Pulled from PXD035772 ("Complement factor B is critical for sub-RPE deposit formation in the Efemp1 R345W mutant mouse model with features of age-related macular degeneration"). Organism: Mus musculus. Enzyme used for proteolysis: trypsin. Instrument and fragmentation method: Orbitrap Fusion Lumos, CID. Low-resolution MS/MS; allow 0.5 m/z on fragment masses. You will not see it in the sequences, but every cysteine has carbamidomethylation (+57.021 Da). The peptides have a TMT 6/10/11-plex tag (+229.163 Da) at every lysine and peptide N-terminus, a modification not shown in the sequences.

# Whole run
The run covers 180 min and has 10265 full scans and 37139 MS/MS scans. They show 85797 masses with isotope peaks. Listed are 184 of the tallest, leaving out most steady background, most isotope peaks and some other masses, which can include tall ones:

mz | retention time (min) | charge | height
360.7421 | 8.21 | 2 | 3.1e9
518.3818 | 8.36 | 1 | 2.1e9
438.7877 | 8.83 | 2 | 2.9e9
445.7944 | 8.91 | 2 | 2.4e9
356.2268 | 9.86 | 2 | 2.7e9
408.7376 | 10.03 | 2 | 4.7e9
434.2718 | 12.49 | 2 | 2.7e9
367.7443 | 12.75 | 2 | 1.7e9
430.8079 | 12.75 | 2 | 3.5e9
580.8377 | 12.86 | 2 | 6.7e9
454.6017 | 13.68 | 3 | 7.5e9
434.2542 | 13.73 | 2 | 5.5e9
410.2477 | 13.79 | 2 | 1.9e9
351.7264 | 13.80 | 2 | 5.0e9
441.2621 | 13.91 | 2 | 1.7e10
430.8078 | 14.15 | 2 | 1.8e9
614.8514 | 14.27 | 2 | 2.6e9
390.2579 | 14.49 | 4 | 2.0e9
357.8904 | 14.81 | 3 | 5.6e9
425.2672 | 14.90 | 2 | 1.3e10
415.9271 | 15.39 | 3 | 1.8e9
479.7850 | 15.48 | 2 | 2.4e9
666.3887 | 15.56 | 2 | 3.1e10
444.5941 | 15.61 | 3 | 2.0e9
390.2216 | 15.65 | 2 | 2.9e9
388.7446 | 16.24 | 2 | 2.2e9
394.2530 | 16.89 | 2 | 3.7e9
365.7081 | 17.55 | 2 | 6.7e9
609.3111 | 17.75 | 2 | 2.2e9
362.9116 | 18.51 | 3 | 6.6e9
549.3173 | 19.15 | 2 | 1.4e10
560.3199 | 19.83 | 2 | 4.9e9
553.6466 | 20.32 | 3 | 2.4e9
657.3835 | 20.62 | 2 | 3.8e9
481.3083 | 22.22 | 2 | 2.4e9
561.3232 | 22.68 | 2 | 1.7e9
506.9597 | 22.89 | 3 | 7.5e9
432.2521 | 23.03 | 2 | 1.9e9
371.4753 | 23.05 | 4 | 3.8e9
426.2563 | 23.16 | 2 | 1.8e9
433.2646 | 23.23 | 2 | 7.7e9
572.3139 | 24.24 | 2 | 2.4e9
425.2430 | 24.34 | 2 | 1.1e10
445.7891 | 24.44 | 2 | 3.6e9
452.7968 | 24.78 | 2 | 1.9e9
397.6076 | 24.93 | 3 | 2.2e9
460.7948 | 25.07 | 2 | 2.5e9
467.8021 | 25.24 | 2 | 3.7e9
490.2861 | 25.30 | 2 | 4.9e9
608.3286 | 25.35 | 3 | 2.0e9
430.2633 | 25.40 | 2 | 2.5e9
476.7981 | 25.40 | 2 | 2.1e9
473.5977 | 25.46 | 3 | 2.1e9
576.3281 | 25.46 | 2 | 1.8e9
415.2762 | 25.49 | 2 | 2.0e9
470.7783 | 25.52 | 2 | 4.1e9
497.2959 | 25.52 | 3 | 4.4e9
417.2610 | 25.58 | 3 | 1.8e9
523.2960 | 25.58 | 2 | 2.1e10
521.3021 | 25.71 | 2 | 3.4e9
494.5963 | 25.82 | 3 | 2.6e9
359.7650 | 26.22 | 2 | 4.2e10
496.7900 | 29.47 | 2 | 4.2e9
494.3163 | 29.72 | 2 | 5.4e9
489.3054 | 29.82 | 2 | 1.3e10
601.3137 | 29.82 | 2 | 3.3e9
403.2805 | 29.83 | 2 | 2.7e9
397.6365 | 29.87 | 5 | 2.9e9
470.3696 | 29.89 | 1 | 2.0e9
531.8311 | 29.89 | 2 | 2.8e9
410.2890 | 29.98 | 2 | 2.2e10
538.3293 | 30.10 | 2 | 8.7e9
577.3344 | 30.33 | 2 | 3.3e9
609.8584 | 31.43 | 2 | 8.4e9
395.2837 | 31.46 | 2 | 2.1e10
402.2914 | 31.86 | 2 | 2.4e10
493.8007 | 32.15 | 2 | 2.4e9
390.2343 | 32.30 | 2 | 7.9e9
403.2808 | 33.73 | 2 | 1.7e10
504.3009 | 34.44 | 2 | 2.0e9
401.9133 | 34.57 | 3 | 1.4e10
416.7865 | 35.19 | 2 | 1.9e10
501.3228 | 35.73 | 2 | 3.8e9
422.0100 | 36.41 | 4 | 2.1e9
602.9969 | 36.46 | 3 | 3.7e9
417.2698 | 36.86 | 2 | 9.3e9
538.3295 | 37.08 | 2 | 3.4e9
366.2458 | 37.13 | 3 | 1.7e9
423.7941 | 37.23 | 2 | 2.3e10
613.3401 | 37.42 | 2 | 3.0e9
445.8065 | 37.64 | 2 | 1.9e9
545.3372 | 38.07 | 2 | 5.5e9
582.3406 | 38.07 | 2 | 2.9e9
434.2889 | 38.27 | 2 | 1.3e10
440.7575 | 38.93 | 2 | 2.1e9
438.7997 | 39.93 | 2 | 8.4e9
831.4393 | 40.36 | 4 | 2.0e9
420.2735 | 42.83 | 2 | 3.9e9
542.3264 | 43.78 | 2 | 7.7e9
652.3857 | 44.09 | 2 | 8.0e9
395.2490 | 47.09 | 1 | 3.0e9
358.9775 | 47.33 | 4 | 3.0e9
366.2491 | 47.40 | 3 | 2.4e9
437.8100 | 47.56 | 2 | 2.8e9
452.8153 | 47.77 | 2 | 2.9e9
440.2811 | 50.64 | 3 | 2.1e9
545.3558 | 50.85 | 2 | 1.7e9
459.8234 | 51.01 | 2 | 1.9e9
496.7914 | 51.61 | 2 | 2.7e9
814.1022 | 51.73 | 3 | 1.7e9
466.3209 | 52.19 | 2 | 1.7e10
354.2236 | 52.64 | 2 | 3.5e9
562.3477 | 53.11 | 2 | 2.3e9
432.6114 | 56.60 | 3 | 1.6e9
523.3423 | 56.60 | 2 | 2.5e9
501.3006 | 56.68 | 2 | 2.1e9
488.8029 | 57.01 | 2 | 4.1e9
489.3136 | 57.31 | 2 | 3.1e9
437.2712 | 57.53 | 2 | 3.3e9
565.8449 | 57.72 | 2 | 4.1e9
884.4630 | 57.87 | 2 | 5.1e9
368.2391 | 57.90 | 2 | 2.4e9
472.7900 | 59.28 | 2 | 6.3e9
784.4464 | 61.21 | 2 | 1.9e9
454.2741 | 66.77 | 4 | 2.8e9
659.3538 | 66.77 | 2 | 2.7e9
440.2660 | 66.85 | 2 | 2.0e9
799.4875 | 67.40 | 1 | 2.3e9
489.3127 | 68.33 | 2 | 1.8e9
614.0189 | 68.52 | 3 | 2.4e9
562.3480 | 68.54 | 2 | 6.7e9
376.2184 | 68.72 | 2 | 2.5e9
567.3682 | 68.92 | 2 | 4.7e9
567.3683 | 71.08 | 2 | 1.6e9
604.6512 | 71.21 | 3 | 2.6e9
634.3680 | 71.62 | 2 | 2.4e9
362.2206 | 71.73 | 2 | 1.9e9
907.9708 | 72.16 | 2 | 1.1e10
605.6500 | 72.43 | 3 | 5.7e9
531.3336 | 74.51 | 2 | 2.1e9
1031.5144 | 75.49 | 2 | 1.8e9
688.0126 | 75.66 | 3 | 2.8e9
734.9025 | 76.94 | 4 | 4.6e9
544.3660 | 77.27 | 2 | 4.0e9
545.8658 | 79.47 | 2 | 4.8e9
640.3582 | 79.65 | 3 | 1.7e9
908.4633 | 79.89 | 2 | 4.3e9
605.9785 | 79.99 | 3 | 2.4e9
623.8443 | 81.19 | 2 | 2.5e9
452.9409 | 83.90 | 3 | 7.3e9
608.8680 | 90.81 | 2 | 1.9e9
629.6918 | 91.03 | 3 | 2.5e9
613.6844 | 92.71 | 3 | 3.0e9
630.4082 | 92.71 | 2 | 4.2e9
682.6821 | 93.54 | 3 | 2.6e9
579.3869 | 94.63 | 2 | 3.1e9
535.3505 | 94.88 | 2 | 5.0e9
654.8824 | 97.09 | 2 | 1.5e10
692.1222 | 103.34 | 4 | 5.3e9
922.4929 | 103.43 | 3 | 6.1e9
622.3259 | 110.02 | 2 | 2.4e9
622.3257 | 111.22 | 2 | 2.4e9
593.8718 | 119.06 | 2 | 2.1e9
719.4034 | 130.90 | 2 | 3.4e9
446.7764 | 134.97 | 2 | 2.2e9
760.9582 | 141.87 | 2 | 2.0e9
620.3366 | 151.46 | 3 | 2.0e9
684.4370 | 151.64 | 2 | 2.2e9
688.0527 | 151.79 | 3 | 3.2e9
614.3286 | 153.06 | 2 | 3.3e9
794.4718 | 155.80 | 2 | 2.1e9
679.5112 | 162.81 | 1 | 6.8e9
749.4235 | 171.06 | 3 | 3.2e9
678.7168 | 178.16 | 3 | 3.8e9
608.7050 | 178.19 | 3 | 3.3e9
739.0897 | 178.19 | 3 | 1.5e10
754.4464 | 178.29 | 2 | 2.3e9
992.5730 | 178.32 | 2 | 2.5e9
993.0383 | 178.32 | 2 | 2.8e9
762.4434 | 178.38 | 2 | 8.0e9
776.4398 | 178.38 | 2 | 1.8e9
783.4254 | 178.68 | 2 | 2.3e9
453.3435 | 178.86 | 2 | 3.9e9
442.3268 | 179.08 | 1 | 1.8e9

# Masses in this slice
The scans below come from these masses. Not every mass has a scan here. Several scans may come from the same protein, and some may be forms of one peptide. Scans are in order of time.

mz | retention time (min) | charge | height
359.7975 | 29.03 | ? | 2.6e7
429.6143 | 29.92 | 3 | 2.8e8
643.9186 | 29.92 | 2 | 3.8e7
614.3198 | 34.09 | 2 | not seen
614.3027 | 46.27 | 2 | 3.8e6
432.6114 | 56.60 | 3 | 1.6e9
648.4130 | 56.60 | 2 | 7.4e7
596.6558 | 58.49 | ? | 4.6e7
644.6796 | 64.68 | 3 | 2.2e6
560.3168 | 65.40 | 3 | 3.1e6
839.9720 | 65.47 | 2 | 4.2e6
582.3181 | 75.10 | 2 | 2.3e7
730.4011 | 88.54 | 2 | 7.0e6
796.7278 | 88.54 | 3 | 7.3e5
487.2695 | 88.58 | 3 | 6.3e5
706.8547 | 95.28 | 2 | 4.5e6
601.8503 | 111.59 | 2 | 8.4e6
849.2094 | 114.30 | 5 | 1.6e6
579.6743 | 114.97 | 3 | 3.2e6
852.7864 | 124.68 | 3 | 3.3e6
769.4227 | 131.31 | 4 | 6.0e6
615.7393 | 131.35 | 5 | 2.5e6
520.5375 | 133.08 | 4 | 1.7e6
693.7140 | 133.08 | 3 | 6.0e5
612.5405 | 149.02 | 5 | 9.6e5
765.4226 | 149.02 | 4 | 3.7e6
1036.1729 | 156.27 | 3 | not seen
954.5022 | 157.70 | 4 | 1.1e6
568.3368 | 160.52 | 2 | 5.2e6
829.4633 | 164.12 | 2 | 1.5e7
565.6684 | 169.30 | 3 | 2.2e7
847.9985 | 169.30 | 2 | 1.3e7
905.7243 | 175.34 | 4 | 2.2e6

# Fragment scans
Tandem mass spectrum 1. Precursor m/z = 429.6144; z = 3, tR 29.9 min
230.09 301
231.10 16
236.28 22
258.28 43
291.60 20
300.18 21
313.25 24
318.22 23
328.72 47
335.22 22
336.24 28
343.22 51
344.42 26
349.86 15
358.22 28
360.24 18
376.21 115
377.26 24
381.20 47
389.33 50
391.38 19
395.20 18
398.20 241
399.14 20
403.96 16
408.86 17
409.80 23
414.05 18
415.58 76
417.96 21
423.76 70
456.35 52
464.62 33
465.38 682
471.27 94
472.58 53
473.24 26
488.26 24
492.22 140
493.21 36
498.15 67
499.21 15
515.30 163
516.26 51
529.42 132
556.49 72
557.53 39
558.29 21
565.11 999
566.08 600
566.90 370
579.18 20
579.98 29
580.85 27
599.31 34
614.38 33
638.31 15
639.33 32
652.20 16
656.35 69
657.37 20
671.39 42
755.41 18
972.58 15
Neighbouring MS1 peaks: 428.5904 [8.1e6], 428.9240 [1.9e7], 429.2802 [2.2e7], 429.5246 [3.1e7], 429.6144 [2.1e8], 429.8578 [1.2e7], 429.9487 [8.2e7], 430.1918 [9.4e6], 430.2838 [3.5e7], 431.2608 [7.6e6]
Top candidate: LQQGVRK (prob. 0.90)
Matched peaks: [(376.21, "y1"), (230.09, "y4 3+"), (343.22, "b1"), (471.27, "b2"), (599.31, "b3"), (656.35, "b4"), (328.72, "b4 2+"), (755.41, "b5"), (456.35, "b6 2+"), (358.22, "y1-H2O"), (515.30, "y2-NH3"), (614.38, "y3-NH3"), (377.26, "y1 M+1"), (516.26, "y2-NH3 M+1"), (657.37, "b4 M+1")]

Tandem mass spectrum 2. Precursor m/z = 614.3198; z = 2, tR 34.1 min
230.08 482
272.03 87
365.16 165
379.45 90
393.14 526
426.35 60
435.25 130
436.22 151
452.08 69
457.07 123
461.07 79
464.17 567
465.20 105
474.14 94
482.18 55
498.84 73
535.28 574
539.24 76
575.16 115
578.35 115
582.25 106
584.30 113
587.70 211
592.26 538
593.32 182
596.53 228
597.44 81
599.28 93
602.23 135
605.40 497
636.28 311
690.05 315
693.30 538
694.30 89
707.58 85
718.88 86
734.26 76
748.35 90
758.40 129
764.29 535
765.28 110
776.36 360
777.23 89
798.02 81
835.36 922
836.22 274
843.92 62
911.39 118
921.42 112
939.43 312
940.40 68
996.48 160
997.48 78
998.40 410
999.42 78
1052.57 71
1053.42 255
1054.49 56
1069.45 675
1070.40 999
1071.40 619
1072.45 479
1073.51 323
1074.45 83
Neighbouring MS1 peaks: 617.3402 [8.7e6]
Top candidate: YAAGPSYGGR (prob. 0.99)
Matched peaks: [(452.08, "y4"), (539.24, "y5"), (636.28, "y6"), (693.30, "y7"), (764.29, "y8"), (835.36, "y9"), (393.14, "b1"), (464.17, "b2"), (535.28, "b3"), (592.26, "b4"), (776.36, "b6"), (939.43, "b7"), (996.48, "b8"), (1053.42, "b9"), (272.03, "y3-NH3"), (758.40, "b6-H2O"), (921.42, "b7-H2O"), (365.16, "a1"), (436.22, "a2"), (748.35, "a6"), (911.39, "a7"), (605.40, "parent-H2O 2+"), (465.20, "b2 M+1"), (593.32, "b4 M+1"), (694.30, "y7 M+1"), (765.28, "y8 M+1"), (777.23, "b6 M+1"), (836.22, "y9 M+1"), (940.40, "b7 M+1"), (997.48, "b8 M+1"), (1054.49, "b9 M+1")]

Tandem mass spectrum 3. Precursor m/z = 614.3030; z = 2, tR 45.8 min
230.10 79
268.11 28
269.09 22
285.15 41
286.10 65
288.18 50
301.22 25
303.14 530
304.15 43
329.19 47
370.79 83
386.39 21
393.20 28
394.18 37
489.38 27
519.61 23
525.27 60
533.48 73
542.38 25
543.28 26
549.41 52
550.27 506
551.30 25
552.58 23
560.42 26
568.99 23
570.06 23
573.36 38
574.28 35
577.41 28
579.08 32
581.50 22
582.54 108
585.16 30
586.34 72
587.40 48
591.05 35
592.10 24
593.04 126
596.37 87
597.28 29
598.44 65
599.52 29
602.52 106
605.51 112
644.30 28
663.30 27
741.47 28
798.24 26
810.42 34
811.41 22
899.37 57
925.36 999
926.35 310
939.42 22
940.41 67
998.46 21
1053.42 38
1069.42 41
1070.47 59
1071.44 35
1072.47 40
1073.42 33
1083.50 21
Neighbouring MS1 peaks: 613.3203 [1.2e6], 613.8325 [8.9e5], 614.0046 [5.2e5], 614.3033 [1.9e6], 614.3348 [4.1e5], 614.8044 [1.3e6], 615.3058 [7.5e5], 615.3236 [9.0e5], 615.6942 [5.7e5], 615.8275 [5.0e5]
Top candidate: VCSSFDQR (prob. 0.95)
Matched peaks: [(303.14, "y2"), (899.37, "y7"), (329.19, "b1"), (489.38, "b2"), (663.30, "b4"), (810.42, "b5"), (925.36, "b6"), (1053.42, "b7"), (285.15, "y2-H2O"), (286.10, "y2-NH3"), (301.22, "a1"), (605.51, "parent-H2O 2+"), (811.41, "b5 M+1"), (926.35, "b6 M+1")]

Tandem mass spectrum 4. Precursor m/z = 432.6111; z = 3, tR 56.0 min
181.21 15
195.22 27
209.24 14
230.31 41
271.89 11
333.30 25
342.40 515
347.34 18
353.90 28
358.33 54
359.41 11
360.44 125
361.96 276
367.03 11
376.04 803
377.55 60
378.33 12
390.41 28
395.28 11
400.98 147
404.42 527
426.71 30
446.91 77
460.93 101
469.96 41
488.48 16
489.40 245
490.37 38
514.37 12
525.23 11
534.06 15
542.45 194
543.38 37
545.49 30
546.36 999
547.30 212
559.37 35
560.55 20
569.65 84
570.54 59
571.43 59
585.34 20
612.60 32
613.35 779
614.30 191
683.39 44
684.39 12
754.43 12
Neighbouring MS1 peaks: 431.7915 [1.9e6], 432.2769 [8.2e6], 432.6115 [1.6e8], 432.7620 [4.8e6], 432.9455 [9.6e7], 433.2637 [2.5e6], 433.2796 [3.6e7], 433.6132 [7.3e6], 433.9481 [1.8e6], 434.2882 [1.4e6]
Top candidate: QALAHGLK (prob. 0.99)
Matched peaks: [(489.40, "y2"), (546.36, "y3"), (683.39, "y4"), (342.40, "y4 2+"), (469.96, "y7 2+"), (542.45, "b3"), (613.35, "b4"), (404.42, "b6 2+"), (460.93, "b7 2+"), (376.04, "b5 2+ or y1"), (426.71, "parent-H2O 3+"), (490.37, "y2 M+1"), (543.38, "b3 M+1"), (547.30, "y3 M+1"), (614.30, "b4 M+1"), (684.39, "y4 M+1")]

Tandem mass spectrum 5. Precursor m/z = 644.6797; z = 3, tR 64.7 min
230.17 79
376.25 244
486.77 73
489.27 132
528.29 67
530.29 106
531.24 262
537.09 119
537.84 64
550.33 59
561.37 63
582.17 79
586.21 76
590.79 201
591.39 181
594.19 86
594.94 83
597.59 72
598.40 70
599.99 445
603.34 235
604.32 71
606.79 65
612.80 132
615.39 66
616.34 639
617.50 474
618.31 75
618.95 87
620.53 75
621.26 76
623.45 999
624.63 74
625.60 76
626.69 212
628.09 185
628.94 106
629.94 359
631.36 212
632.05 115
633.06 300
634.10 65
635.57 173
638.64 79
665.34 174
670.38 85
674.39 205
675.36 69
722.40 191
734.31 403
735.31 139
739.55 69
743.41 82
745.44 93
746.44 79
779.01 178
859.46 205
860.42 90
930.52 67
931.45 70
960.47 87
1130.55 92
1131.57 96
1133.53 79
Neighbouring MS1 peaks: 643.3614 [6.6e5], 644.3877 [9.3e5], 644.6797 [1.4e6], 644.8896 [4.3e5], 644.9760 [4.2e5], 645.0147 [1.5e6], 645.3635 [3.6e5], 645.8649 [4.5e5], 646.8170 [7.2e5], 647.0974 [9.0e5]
Top candidate: EM(ox)IDTHTNAANIK (prob. 0.99)
Matched peaks: [(376.25, "y1"), (489.27, "y2"), (603.34, "y3"), (674.39, "y4"), (745.44, "y5"), (859.46, "y6"), (960.47, "y7"), (599.99, "y9 2+"), (734.31, "b4"), (486.77, "b6 2+"), (537.09, "b7 2+"), (594.19, "b8 2+"), (629.94, "b9 2+"), (665.34, "b10 2+"), (722.40, "b11 2+"), (779.01, "b12 2+"), (590.79, "y9-H2O 2+"), (528.29, "b7-H2O 2+"), (638.64, "parent-H2O 3+"), (604.32, "y3 M+1"), (675.36, "y4 M+1"), (735.31, "b4 M+1"), (860.42, "y6 M+1")]

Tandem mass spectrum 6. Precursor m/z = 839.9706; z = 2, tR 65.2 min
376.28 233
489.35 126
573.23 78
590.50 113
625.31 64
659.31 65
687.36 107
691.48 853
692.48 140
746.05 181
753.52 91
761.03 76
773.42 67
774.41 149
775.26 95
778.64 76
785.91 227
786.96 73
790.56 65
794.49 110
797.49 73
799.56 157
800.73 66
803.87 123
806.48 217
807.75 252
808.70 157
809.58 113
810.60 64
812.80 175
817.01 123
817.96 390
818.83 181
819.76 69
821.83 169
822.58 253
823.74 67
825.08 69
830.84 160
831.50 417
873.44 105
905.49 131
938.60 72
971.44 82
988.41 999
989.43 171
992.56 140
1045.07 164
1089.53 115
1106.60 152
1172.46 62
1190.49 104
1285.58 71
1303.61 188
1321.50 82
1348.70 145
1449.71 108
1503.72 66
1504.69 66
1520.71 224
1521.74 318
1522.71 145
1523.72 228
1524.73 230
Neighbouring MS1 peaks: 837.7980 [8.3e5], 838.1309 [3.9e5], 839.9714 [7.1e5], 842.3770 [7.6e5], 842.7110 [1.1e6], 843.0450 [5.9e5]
Top candidate: TNQNSVDTTLK (prob. 0.99)
Matched peaks: [(376.28, "y1"), (489.35, "y2"), (590.50, "y3"), (691.48, "y4"), (806.48, "y5"), (905.49, "y6"), (992.56, "y7"), (1106.60, "y8"), (1348.70, "y10"), (573.23, "b3"), (687.36, "b4"), (774.41, "b5"), (873.44, "b6"), (988.41, "b7"), (1089.53, "b8"), (1190.49, "b9"), (1303.61, "b10"), (971.44, "b7-NH3"), (1172.46, "b9-H2O"), (1285.58, "b10-H2O"), (659.31, "a4"), (830.84, "parent-H2O 2+"), (692.48, "y4 M+1"), (775.26, "b5 M+1"), (989.43, "b7 M+1")]

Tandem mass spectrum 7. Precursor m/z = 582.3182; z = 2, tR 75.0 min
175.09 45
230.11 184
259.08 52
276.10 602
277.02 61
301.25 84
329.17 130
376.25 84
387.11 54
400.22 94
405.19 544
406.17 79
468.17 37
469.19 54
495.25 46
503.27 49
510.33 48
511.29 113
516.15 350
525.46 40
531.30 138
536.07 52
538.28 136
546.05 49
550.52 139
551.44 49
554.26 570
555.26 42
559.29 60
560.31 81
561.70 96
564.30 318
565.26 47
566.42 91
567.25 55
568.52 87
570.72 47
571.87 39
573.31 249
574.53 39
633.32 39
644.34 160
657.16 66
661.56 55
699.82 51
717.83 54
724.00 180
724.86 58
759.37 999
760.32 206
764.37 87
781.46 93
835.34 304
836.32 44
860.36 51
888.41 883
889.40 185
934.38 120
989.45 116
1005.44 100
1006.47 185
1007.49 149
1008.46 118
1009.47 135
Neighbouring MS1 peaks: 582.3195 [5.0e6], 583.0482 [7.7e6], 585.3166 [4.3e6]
Top candidate: VAMIDETR (prob. 0.99)
Matched peaks: [(175.09, "y1"), (276.10, "y2"), (405.19, "y3"), (633.32, "y5"), (764.37, "y6"), (835.34, "y7"), (329.17, "b1"), (400.22, "b2"), (531.30, "b3"), (644.34, "b4"), (759.37, "b5"), (888.41, "b6"), (989.45, "b7"), (259.08, "y2-NH3"), (387.11, "y3-H2O"), (301.25, "a1"), (503.27, "a3"), (573.31, "parent-H2O 2+"), (406.17, "y3 M+1"), (760.32, "b5 M+1"), (836.32, "y7 M+1"), (889.40, "b6 M+1")]

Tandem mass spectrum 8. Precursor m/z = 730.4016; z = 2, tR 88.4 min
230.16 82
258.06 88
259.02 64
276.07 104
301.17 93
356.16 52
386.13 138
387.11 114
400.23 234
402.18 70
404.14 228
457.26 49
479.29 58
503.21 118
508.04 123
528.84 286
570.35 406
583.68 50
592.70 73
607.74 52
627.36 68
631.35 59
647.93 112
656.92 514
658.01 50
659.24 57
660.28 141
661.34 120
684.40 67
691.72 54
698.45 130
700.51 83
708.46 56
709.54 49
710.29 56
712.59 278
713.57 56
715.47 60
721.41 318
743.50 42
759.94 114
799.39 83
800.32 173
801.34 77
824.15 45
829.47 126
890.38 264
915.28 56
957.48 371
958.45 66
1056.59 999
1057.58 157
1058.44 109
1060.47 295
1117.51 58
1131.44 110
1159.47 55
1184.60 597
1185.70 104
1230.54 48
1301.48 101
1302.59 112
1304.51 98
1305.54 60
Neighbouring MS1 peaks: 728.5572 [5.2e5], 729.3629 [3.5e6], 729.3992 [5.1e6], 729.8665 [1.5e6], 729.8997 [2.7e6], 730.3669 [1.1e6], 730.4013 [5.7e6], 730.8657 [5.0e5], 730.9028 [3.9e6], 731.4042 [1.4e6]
Top candidate: AVGIGTTQVQQE (prob. 0.99)
Matched peaks: [(276.07, "y2"), (404.14, "y3"), (503.21, "y4"), (631.35, "y5"), (890.38, "y8"), (1060.47, "y10"), (1159.47, "y11"), (301.17, "b1"), (400.23, "b2"), (457.26, "b3"), (570.35, "b4"), (627.36, "b5"), (829.47, "b7"), (957.48, "b8"), (1056.59, "b9"), (1184.60, "b10"), (258.06, "y2-H2O"), (386.13, "y3-H2O"), (710.29, "b6-H2O"), (721.41, "parent-H2O 2+"), (958.45, "b8 M+1"), (1057.58, "b9 M+1"), (1185.70, "b10 M+1")]

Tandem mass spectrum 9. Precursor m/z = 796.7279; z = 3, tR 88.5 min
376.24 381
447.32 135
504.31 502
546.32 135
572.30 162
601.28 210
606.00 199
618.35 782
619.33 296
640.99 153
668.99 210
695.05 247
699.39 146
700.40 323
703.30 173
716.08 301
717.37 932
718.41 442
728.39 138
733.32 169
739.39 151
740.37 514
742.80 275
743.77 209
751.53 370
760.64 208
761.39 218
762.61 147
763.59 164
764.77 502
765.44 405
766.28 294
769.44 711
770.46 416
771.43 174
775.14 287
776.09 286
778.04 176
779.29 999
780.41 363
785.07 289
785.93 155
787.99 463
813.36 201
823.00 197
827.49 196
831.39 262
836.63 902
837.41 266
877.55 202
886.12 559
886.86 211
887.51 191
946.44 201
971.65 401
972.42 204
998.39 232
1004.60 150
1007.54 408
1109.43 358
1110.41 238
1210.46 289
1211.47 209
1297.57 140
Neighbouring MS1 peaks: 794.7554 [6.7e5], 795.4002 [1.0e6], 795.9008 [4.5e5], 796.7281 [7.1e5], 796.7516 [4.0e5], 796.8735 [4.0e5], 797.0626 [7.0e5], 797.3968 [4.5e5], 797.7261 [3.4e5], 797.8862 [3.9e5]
Top candidate: GGCQAQDYTSGM(ox)GIVNGAK (prob. 0.99)
Matched peaks: [(376.24, "y1"), (447.32, "y2"), (504.31, "y3"), (618.35, "y4"), (717.37, "y5"), (887.51, "y7"), (546.32, "y9 2+"), (779.29, "y13 2+"), (703.30, "b5"), (831.39, "b6"), (946.44, "b7"), (1109.43, "b8"), (1210.46, "b9"), (606.00, "b9 2+"), (1297.57, "b10"), (751.53, "b12 2+"), (836.63, "b14 2+"), (886.12, "b15 2+"), (971.65, "b17 2+"), (601.28, "y4-NH3"), (699.39, "y5-H2O"), (700.40, "y5-NH3"), (813.36, "b6-H2O"), (668.99, "b11-H2O 2+"), (827.49, "b14-H2O 2+"), (619.33, "y4 M+1"), (718.41, "y5 M+1"), (1110.41, "b8 M+1"), (1211.47, "b9 M+1")]

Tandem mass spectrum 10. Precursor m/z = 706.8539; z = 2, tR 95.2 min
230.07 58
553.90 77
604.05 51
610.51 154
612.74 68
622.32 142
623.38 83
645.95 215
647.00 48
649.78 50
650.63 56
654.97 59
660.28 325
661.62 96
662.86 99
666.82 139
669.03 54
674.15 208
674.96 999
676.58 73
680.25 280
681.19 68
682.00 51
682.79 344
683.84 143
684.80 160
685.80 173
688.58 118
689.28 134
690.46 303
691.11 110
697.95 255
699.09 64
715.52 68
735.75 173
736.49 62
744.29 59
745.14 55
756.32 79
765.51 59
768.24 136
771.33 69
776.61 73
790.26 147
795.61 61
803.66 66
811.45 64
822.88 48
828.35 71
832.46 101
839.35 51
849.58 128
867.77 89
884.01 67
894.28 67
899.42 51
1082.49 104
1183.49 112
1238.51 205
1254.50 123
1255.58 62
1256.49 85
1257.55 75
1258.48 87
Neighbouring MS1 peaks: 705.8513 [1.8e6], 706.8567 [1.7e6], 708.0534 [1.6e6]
Top candidate: TYELLNCDR (prob. 0.90)
Matched peaks: [(790.26, "y6"), (1082.49, "y8"), (736.49, "b4"), (849.58, "b5"), (1238.51, "b8"), (660.28, "y5-NH3"), (697.95, "parent-H2O 2+")]

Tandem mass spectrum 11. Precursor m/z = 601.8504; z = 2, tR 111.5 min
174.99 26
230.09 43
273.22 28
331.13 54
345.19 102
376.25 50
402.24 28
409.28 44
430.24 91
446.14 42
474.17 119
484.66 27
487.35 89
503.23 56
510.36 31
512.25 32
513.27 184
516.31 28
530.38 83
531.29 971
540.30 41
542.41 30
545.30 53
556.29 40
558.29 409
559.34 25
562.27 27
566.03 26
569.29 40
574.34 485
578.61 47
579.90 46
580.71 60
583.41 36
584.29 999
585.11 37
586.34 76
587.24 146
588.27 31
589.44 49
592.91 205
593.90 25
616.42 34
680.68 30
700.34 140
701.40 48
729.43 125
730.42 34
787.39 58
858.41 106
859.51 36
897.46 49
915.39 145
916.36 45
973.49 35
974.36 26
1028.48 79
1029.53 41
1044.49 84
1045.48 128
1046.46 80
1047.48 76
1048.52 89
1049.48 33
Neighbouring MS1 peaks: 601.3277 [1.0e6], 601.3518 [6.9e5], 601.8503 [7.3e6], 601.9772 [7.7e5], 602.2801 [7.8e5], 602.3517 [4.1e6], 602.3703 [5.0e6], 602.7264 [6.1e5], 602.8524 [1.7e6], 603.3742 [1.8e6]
Top candidate: DELLSQIR (prob. 0.99)
Matched peaks: [(174.99, "y1"), (503.23, "y4"), (616.42, "y5"), (729.43, "y6"), (858.41, "y7"), (430.24, "y7 2+"), (345.19, "b1"), (474.17, "b2"), (587.24, "b3"), (700.34, "b4"), (787.39, "b5"), (915.39, "b6"), (1028.48, "b7"), (569.29, "b3-H2O"), (897.46, "b6-H2O"), (446.14, "a2"), (592.91, "parent-H2O 2+"), (588.27, "b3 M+1"), (701.40, "b4 M+1"), (730.42, "y6 M+1"), (859.51, "y7 M+1"), (916.36, "b6 M+1"), (1029.53, "b7 M+1")]

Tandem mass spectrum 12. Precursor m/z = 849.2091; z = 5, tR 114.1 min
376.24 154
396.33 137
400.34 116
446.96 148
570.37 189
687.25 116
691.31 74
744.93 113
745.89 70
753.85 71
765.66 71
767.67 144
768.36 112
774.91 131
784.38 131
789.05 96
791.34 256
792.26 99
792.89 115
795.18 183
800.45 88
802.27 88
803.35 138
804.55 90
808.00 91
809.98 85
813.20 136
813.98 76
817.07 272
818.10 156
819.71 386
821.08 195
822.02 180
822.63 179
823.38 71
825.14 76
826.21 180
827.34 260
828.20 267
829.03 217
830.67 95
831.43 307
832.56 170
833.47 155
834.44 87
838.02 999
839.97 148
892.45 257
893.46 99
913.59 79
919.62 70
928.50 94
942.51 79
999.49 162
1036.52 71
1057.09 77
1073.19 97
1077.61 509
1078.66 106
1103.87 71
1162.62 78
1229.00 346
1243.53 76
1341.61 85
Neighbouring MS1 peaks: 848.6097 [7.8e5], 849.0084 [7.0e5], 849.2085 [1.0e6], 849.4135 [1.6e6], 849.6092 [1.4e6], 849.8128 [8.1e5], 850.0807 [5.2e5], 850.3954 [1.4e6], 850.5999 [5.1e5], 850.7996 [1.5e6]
Top candidate: not identified

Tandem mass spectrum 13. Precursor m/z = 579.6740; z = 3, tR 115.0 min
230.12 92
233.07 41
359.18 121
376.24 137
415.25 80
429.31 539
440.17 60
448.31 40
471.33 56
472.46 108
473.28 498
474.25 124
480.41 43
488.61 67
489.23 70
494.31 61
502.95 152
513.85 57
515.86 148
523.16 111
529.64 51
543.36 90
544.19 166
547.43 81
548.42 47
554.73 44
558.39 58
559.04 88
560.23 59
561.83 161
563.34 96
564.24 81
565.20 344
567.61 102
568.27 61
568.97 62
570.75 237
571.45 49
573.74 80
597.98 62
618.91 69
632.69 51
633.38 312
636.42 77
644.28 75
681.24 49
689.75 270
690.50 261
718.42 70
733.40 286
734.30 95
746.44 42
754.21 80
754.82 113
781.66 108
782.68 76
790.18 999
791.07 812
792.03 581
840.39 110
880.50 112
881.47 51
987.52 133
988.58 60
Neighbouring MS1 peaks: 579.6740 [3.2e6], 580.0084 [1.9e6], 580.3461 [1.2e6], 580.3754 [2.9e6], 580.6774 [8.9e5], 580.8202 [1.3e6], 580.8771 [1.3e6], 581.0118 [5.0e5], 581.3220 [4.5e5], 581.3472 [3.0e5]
Top candidate: ELATGRFPYPK (prob. 0.99)
Matched peaks: [(376.24, "y1"), (473.28, "y2"), (636.42, "y3"), (733.40, "y4"), (880.50, "y5"), (547.43, "y7 2+"), (597.98, "y8 2+"), (633.38, "y9 2+"), (689.75, "y10 2+"), (359.18, "b1"), (543.36, "b3"), (644.28, "b4"), (429.31, "b6 2+"), (502.95, "b7 2+"), (987.52, "b7-NH3"), (474.25, "y2 M+1"), (734.30, "y4 M+1"), (881.47, "y5 M+1"), (988.58, "b7-NH3 M+1")]

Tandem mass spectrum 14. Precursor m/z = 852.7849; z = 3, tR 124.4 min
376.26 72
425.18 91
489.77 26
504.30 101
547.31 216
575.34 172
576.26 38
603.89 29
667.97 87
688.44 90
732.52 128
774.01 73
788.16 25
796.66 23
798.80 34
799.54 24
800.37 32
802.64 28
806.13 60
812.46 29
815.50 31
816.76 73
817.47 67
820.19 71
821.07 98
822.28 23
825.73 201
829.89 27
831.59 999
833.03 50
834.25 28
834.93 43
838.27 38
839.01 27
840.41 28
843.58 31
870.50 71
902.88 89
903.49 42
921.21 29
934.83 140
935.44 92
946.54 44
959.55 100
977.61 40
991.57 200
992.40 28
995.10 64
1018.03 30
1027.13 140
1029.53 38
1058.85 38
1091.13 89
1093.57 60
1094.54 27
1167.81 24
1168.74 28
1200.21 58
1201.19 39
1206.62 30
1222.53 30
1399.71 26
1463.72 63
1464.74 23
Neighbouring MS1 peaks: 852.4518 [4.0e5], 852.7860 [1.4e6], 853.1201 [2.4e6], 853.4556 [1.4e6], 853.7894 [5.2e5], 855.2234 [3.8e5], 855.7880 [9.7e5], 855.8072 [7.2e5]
Top candidate: FKDEDLQEM(ox)EELAQK (prob. 0.99)
Matched peaks: [(376.26, "y1"), (504.30, "y2"), (575.34, "y3"), (688.44, "y4"), (817.47, "y5"), (946.54, "y6"), (1222.53, "y8"), (425.18, "b3 2+"), (489.77, "b4 2+"), (1206.62, "b6"), (667.97, "b7 2+"), (806.13, "b9 2+"), (870.50, "b10 2+"), (934.83, "b11 2+"), (991.57, "b12 2+"), (1027.13, "b13 2+"), (799.54, "y5-H2O"), (902.88, "y13-H2O 2+"), (831.59, "b3-H2O"), (1018.03, "b13-H2O 2+"), (547.31, "y7 2+ or b5 2+"), (732.52, "y10 2+ or b8 2+"), (576.26, "y3 M+1")]

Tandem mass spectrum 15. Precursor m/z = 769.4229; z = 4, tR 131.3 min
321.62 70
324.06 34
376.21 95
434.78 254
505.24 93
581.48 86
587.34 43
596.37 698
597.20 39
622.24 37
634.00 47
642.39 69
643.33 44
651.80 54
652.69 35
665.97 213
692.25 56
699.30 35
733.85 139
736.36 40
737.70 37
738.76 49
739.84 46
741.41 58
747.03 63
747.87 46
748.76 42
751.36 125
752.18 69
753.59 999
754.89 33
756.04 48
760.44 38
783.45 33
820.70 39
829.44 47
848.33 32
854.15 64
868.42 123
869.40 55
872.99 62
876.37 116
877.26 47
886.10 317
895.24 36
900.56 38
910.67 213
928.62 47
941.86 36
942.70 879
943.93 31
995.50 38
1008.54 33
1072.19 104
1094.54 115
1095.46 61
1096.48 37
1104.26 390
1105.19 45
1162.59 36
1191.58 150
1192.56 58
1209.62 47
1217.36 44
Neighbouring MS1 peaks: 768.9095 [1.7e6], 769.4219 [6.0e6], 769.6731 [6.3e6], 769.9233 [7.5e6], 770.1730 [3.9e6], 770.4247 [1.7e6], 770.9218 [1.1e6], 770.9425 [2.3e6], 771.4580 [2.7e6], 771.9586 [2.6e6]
Top candidate: EEM(ox)GALPKPETILPPEPEHEK (prob. 0.99)
Matched peaks: [(376.21, "y1"), (505.24, "y2"), (642.39, "y3"), (321.62, "y3 2+"), (868.42, "y5"), (434.78, "y5 2+"), (1094.54, "y7"), (1191.58, "y8"), (596.37, "y8 2+"), (872.99, "y13 2+"), (733.85, "y15 3+"), (692.25, "b4"), (876.37, "b6"), (665.97, "b8 2+"), (829.44, "b11 2+"), (886.10, "b12 2+"), (942.70, "b13 2+"), (1104.26, "b16 2+"), (751.36, "y11-NH3 2+ or y11-H2O 2+"), (869.40, "y5 M+1"), (877.26, "b6 M+1"), (1095.46, "y7 M+1"), (1192.56, "y8 M+1")]

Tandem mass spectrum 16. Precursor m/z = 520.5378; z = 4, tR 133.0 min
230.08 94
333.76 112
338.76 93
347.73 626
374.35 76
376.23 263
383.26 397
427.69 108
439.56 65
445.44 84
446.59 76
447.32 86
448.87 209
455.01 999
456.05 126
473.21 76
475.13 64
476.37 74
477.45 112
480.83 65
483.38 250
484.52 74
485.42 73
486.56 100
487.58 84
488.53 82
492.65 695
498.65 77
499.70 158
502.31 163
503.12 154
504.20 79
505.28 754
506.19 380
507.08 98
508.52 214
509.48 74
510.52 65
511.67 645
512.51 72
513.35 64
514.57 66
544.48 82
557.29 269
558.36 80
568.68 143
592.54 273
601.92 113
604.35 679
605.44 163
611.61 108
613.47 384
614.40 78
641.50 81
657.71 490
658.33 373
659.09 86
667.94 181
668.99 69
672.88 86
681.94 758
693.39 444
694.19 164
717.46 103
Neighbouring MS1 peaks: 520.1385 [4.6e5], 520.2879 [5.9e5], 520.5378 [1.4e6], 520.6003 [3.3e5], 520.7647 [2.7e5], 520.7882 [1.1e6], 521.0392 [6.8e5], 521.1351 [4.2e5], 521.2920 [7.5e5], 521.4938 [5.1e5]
Top candidate: VLDHAMEAEHLVEK (prob. 0.99)
Matched peaks: [(376.23, "y1"), (505.28, "y2"), (604.35, "y3"), (717.46, "y4"), (427.69, "y5 2+"), (592.54, "y8 2+"), (657.71, "y9 2+"), (693.39, "y10 2+"), (557.29, "b3"), (347.73, "b4 2+"), (383.26, "b5 2+"), (448.87, "b6 2+"), (613.47, "b9 2+"), (681.94, "b10 2+"), (455.01, "b10 3+"), (492.65, "b11 3+ or y6 2+"), (558.36, "b3 M+1"), (605.44, "y3 M+1")]

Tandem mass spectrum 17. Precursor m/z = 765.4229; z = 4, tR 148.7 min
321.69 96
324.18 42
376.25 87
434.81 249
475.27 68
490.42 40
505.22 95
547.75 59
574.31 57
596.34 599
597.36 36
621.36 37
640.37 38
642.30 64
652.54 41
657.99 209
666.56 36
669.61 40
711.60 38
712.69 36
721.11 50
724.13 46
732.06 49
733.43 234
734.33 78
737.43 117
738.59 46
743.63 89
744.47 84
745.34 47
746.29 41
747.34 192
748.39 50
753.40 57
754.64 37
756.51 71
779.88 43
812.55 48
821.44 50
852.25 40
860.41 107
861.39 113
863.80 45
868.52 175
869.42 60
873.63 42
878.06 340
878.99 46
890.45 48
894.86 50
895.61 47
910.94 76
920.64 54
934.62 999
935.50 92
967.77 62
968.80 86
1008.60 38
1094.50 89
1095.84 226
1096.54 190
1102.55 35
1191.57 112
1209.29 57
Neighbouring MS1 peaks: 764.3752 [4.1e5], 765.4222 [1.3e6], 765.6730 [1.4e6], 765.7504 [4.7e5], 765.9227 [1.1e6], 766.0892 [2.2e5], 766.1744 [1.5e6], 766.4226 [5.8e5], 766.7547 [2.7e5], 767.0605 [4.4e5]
Relative to scan 15, this peptide measures about 16.00 Da lighter. Recurring here: that scan's y2, y3, y3 2+, y5, y5 2+, y7, y8 and y8 2+. Moved by the same mass, divided by the ion's charge: that scan's b6 to 860.41, b8 2+ to 657.99, b11 2+ to 821.44, b12 2+ to 878.06, b13 2+ to 934.62.
Top candidate: EEMGALPKPETILPPEPEHEK (prob. 0.99)
Matched peaks: [(376.25, "y1"), (505.22, "y2"), (642.30, "y3"), (321.69, "y3 2+"), (868.52, "y5"), (434.81, "y5 2+"), (1094.50, "y7"), (547.75, "y7 2+"), (1191.57, "y8"), (596.34, "y8 2+"), (747.34, "b5"), (860.41, "b6"), (657.99, "b8 2+"), (821.44, "b11 2+"), (878.06, "b12 2+"), (934.62, "b13 2+"), (1095.84, "b16 2+"), (1209.29, "b18 2+"), (753.40, "y4-H2O"), (748.39, "b5 M+1"), (869.42, "y5 M+1")]

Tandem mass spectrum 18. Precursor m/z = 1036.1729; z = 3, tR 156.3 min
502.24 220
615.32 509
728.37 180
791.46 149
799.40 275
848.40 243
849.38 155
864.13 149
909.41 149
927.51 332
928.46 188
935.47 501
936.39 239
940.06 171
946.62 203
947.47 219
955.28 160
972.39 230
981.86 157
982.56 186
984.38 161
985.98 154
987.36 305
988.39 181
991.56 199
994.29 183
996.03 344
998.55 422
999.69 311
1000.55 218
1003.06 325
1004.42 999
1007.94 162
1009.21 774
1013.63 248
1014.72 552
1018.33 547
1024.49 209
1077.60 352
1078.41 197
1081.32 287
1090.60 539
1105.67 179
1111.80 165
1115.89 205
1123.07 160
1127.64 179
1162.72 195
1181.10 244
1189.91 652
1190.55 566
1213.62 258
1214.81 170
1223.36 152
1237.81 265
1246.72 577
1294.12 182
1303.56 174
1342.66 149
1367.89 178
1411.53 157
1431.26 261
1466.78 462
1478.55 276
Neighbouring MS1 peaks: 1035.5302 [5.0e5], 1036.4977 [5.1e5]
Top candidate: unknown

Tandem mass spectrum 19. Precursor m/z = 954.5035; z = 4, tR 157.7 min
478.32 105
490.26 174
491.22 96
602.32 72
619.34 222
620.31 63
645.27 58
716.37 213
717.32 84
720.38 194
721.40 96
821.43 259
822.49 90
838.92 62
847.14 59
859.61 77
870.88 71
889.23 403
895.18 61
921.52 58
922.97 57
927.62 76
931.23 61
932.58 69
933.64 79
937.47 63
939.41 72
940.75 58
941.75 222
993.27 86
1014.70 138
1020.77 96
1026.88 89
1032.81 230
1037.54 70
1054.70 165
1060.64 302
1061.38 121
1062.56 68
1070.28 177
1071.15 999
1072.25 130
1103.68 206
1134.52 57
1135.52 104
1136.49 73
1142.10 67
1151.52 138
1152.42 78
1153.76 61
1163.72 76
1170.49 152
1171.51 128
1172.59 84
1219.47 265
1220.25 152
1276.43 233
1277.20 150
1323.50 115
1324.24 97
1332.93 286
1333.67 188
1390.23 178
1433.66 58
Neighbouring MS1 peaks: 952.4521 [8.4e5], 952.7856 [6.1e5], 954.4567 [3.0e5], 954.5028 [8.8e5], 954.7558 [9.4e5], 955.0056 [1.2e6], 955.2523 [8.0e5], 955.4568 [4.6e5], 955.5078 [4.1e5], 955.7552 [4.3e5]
Top candidate: AESQAPAASQPSEPHPVLIPSININSETTENK (prob. 0.99)
Matched peaks: [(490.26, "y2"), (619.34, "y3"), (720.38, "y4"), (821.43, "y5"), (1037.54, "y7"), (1151.52, "y8"), (895.18, "y14 2+"), (645.27, "b4"), (716.37, "b5"), (1170.49, "b10"), (859.61, "b15 2+"), (1219.47, "b22 2+"), (1276.43, "b23 2+"), (1332.93, "b24 2+"), (1390.23, "b25 2+"), (602.32, "y3-NH3"), (1134.52, "y8-NH3"), (937.47, "b8-H2O"), (620.31, "y3 M+1"), (717.32, "b5 M+1"), (721.40, "y4 M+1"), (822.49, "y5 M+1"), (1152.42, "y8 M+1"), (1171.51, "b10 M+1")]

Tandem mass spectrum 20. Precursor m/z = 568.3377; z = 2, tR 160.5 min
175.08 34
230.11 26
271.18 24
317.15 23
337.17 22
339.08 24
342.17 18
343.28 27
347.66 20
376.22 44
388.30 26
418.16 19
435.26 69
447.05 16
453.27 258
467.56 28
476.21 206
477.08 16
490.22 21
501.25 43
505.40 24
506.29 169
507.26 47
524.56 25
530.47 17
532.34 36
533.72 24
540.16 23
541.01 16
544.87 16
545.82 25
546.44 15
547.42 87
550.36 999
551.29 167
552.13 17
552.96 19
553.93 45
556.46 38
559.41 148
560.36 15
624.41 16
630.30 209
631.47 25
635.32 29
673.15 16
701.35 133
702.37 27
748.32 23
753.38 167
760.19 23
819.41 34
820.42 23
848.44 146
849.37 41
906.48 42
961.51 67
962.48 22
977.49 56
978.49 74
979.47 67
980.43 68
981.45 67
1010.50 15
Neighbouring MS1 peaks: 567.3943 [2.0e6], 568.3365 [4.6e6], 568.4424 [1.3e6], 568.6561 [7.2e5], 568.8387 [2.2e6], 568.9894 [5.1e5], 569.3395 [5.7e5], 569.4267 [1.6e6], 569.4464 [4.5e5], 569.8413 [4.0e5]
Top candidate: SALEAFLR (prob. 0.99)
Matched peaks: [(175.08, "y1"), (435.26, "y3"), (506.29, "y4"), (635.32, "y5"), (748.32, "y6"), (819.41, "y7"), (317.15, "b1"), (388.30, "b2"), (501.25, "b3"), (630.30, "b4"), (701.35, "b5"), (848.44, "b6"), (961.51, "b7"), (271.18, "y2-NH3"), (559.41, "parent-H2O 2+"), (507.26, "y4 M+1"), (631.47, "b4 M+1"), (702.37, "b5 M+1"), (849.37, "b6 M+1"), (962.48, "b7 M+1")]

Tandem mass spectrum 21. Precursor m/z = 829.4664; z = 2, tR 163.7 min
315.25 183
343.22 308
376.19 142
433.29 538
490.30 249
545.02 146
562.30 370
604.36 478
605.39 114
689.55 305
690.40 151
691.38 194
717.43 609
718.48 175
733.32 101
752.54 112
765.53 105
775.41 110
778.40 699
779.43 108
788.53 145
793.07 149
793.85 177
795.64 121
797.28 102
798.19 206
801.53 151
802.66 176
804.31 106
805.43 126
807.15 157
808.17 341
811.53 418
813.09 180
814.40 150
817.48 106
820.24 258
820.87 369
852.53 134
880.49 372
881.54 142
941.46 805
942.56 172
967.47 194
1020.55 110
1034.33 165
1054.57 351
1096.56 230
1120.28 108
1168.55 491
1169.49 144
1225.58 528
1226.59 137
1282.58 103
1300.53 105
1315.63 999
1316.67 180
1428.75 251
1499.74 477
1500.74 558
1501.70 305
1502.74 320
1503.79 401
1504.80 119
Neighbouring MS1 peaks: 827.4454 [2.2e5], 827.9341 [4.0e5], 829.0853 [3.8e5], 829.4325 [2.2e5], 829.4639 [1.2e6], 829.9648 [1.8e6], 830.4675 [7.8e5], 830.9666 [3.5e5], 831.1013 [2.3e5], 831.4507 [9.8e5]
Top candidate: IFNLYSEEGK (prob. 0.99)
Matched peaks: [(376.19, "y1"), (433.29, "y2"), (562.30, "y3"), (691.38, "y4"), (778.40, "y5"), (941.46, "y6"), (1054.57, "y7"), (1168.55, "y8"), (1315.63, "y9"), (343.22, "b1"), (490.30, "b2"), (604.36, "b3"), (717.43, "b4"), (880.49, "b5"), (967.47, "b6"), (1096.56, "b7"), (1225.58, "b8"), (1282.58, "b9"), (315.25, "a1"), (852.53, "a5"), (820.87, "parent-H2O 2+"), (605.39, "b3 M+1"), (718.48, "b4 M+1"), (779.43, "y5 M+1"), (881.54, "b5 M+1"), (942.56, "y6 M+1"), (1169.49, "y8 M+1"), (1226.59, "b8 M+1"), (1316.67, "y9 M+1")]

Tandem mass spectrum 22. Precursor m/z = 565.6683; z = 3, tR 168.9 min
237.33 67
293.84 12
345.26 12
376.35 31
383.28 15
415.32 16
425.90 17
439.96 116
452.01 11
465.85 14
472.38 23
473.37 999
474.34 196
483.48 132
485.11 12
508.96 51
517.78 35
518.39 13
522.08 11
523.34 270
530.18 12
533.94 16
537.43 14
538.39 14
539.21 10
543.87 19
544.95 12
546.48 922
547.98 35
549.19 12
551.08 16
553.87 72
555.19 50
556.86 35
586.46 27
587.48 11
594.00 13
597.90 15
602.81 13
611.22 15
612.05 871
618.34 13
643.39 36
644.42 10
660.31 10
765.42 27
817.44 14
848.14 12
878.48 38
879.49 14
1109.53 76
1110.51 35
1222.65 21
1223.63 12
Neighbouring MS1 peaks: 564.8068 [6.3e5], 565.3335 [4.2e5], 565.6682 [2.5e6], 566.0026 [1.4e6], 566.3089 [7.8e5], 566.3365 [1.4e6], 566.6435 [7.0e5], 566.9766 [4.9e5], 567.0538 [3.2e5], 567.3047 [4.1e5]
Top candidate: M(ox)LQFISSGLPK (prob. 0.99)
Matched peaks: [(376.35, "y1"), (473.37, "y2"), (237.33, "y2 2+"), (586.46, "y3"), (643.39, "y4"), (765.42, "b4"), (878.48, "b5"), (439.96, "b5 2+"), (483.48, "b6 2+"), (1109.53, "b8"), (555.19, "b8 2+"), (1222.65, "b9"), (612.05, "b9 2+"), (472.38, "b2-H2O"), (517.78, "b7-H2O 2+"), (546.48, "b8-H2O 2+"), (474.34, "y2 M+1"), (587.48, "y3 M+1"), (644.42, "y4 M+1"), (879.49, "b5 M+1"), (1110.51, "b8 M+1"), (1223.63, "b9 M+1")]

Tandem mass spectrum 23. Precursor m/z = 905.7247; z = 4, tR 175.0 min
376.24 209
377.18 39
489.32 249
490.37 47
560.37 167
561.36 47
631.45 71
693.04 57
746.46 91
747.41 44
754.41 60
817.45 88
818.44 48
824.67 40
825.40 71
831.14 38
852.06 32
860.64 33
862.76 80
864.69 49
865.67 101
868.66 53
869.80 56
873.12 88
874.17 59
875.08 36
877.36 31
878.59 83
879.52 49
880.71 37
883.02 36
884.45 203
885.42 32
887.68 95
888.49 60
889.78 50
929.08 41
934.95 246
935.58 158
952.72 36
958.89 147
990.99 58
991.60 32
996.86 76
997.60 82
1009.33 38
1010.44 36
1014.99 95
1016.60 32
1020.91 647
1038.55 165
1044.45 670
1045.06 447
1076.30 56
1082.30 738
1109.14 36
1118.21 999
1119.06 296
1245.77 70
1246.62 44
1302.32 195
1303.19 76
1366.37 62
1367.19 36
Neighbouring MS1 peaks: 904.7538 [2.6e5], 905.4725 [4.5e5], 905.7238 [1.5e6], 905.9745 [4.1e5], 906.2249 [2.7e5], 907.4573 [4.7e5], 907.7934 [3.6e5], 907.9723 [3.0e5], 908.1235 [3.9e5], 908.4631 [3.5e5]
Top candidate: QAEGVLSSQEYVLSHTEM(ox)PGTLQAADAAIK picked at isotope +1 (prob. 0.70); else QAEGVLSSQEYVLSHTEMP(ox)GTLQAADAAIK picked at isotope +1 (prob. 0.25)
The peaks do not settle the modification site.
Matched peaks, taking the likeliest candidate: [(376.24, "y1"), (489.32, "y2"), (560.37, "y3"), (631.45, "y4"), (746.46, "y5"), (817.45, "y6"), (1016.60, "y8"), (693.04, "y12 2+"), (1044.45, "b17 2+"), (1118.21, "b18 2+"), (1302.32, "b22 2+"), (1366.37, "b23 2+"), (377.18, "y1 M+1"), (490.37, "y2 M+1"), (561.36, "y3 M+1"), (747.41, "y5 M+1"), (818.44, "y6 M+1")]

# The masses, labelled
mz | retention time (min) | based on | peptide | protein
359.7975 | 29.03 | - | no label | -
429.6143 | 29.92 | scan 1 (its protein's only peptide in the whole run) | LQQGVRK | Slc1a3 (rests on one peptide)
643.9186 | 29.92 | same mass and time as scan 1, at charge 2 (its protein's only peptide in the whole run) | LQQGVRK | Slc1a3 (rests on one peptide)
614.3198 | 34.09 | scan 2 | YAAGPSYGGR | Lpp
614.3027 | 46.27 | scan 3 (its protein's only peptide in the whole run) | VCSSFDQR | Ppp1r3a (rests on one peptide)
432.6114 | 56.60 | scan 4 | QALAHGLK | Aco2
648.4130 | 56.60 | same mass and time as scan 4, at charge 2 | QALAHGLK | Aco2
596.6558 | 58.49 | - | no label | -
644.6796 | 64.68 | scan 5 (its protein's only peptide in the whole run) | EM(ox)IDTHTNAANIK | Zfp62 (rests on one peptide)
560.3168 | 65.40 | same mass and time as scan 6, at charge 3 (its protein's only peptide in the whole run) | TNQNSVDTTLK | Zyg11b (rests on one peptide)
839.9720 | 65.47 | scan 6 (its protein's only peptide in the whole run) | TNQNSVDTTLK | Zyg11b (rests on one peptide)
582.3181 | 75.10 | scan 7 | VAMIDETR | Immt
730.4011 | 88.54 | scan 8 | AVGIGTTQVQQE | Immt
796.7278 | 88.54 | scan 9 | GGCQAQDYTSGM(ox)GIVNGAK | Aebp1
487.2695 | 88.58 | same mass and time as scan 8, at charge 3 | AVGIGTTQVQQE | Immt
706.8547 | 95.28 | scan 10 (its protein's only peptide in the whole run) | TYELLNCDR | Emg1 (rests on one peptide)
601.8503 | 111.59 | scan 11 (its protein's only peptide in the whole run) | DELLSQIR | Lrrfip2 (rests on one peptide)
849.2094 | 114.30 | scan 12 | no label | -
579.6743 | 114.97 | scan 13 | ELATGRFPYPK | Map2k4
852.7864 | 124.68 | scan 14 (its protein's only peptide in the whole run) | FKDEDLQEM(ox)EELAQK | Mpp4 (rests on one peptide)
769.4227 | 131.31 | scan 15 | EEM(ox)GALPKPETILPPEPEHEK | Slk
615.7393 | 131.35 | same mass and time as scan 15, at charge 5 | EEM(ox)GALPKPETILPPEPEHEK | Slk
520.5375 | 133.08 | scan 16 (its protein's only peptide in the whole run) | VLDHAMEAEHLVEK | Sptbn2 (rests on one peptide)
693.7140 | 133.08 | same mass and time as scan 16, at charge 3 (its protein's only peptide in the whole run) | VLDHAMEAEHLVEK | Sptbn2 (rests on one peptide)
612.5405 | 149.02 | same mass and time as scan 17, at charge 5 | EEMGALPKPETILPPEPEHEK | Slk
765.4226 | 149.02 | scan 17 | EEMGALPKPETILPPEPEHEK | Slk
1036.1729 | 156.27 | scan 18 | no label | -
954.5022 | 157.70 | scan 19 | AESQAPAASQPSEPHPVLIPSININSETTENK | Slk
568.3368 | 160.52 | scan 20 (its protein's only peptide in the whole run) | SALEAFLR | Kmt5c (rests on one peptide)
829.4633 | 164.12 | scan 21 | IFNLYSEEGK | Pfkm
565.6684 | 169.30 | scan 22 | M(ox)LQFISSGLPK | Aco2
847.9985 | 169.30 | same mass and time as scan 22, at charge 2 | M(ox)LQFISSGLPK | Aco2
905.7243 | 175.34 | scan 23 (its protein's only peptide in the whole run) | QAEGVLSSQEYVLSHTEM(ox)PGTLQAADAAIK picked at isotope +1 (site uncertain) | Sptbn2 (rests on one peptide)

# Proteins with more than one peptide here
- Scans 4 and 22: 2 peptides of Aconitate hydratase, mitochondrial (Aco2, Q99KI0). These scans cover residues 107-117 and 402-409 of its 780 residues.
- Scans 7 and 8: 2 peptides of MICOS complex subunit Mic60 (Immt, Q8CAQ8). These scans cover residues 644-651 and 746-757 of its 757 residues.
- Scans 15, 17 and 19: 2 peptides of STE20-like serine/threonine-protein kinase (Slk, O54988). These scans cover residues 690-742 of its 1233 residues.
- Scans 16 and 23: 2 peptides of Spectrin beta chain (Sptbn2, Q68FG2). These scans cover residues 296-309 and 1183-1212 of its 2388 residues.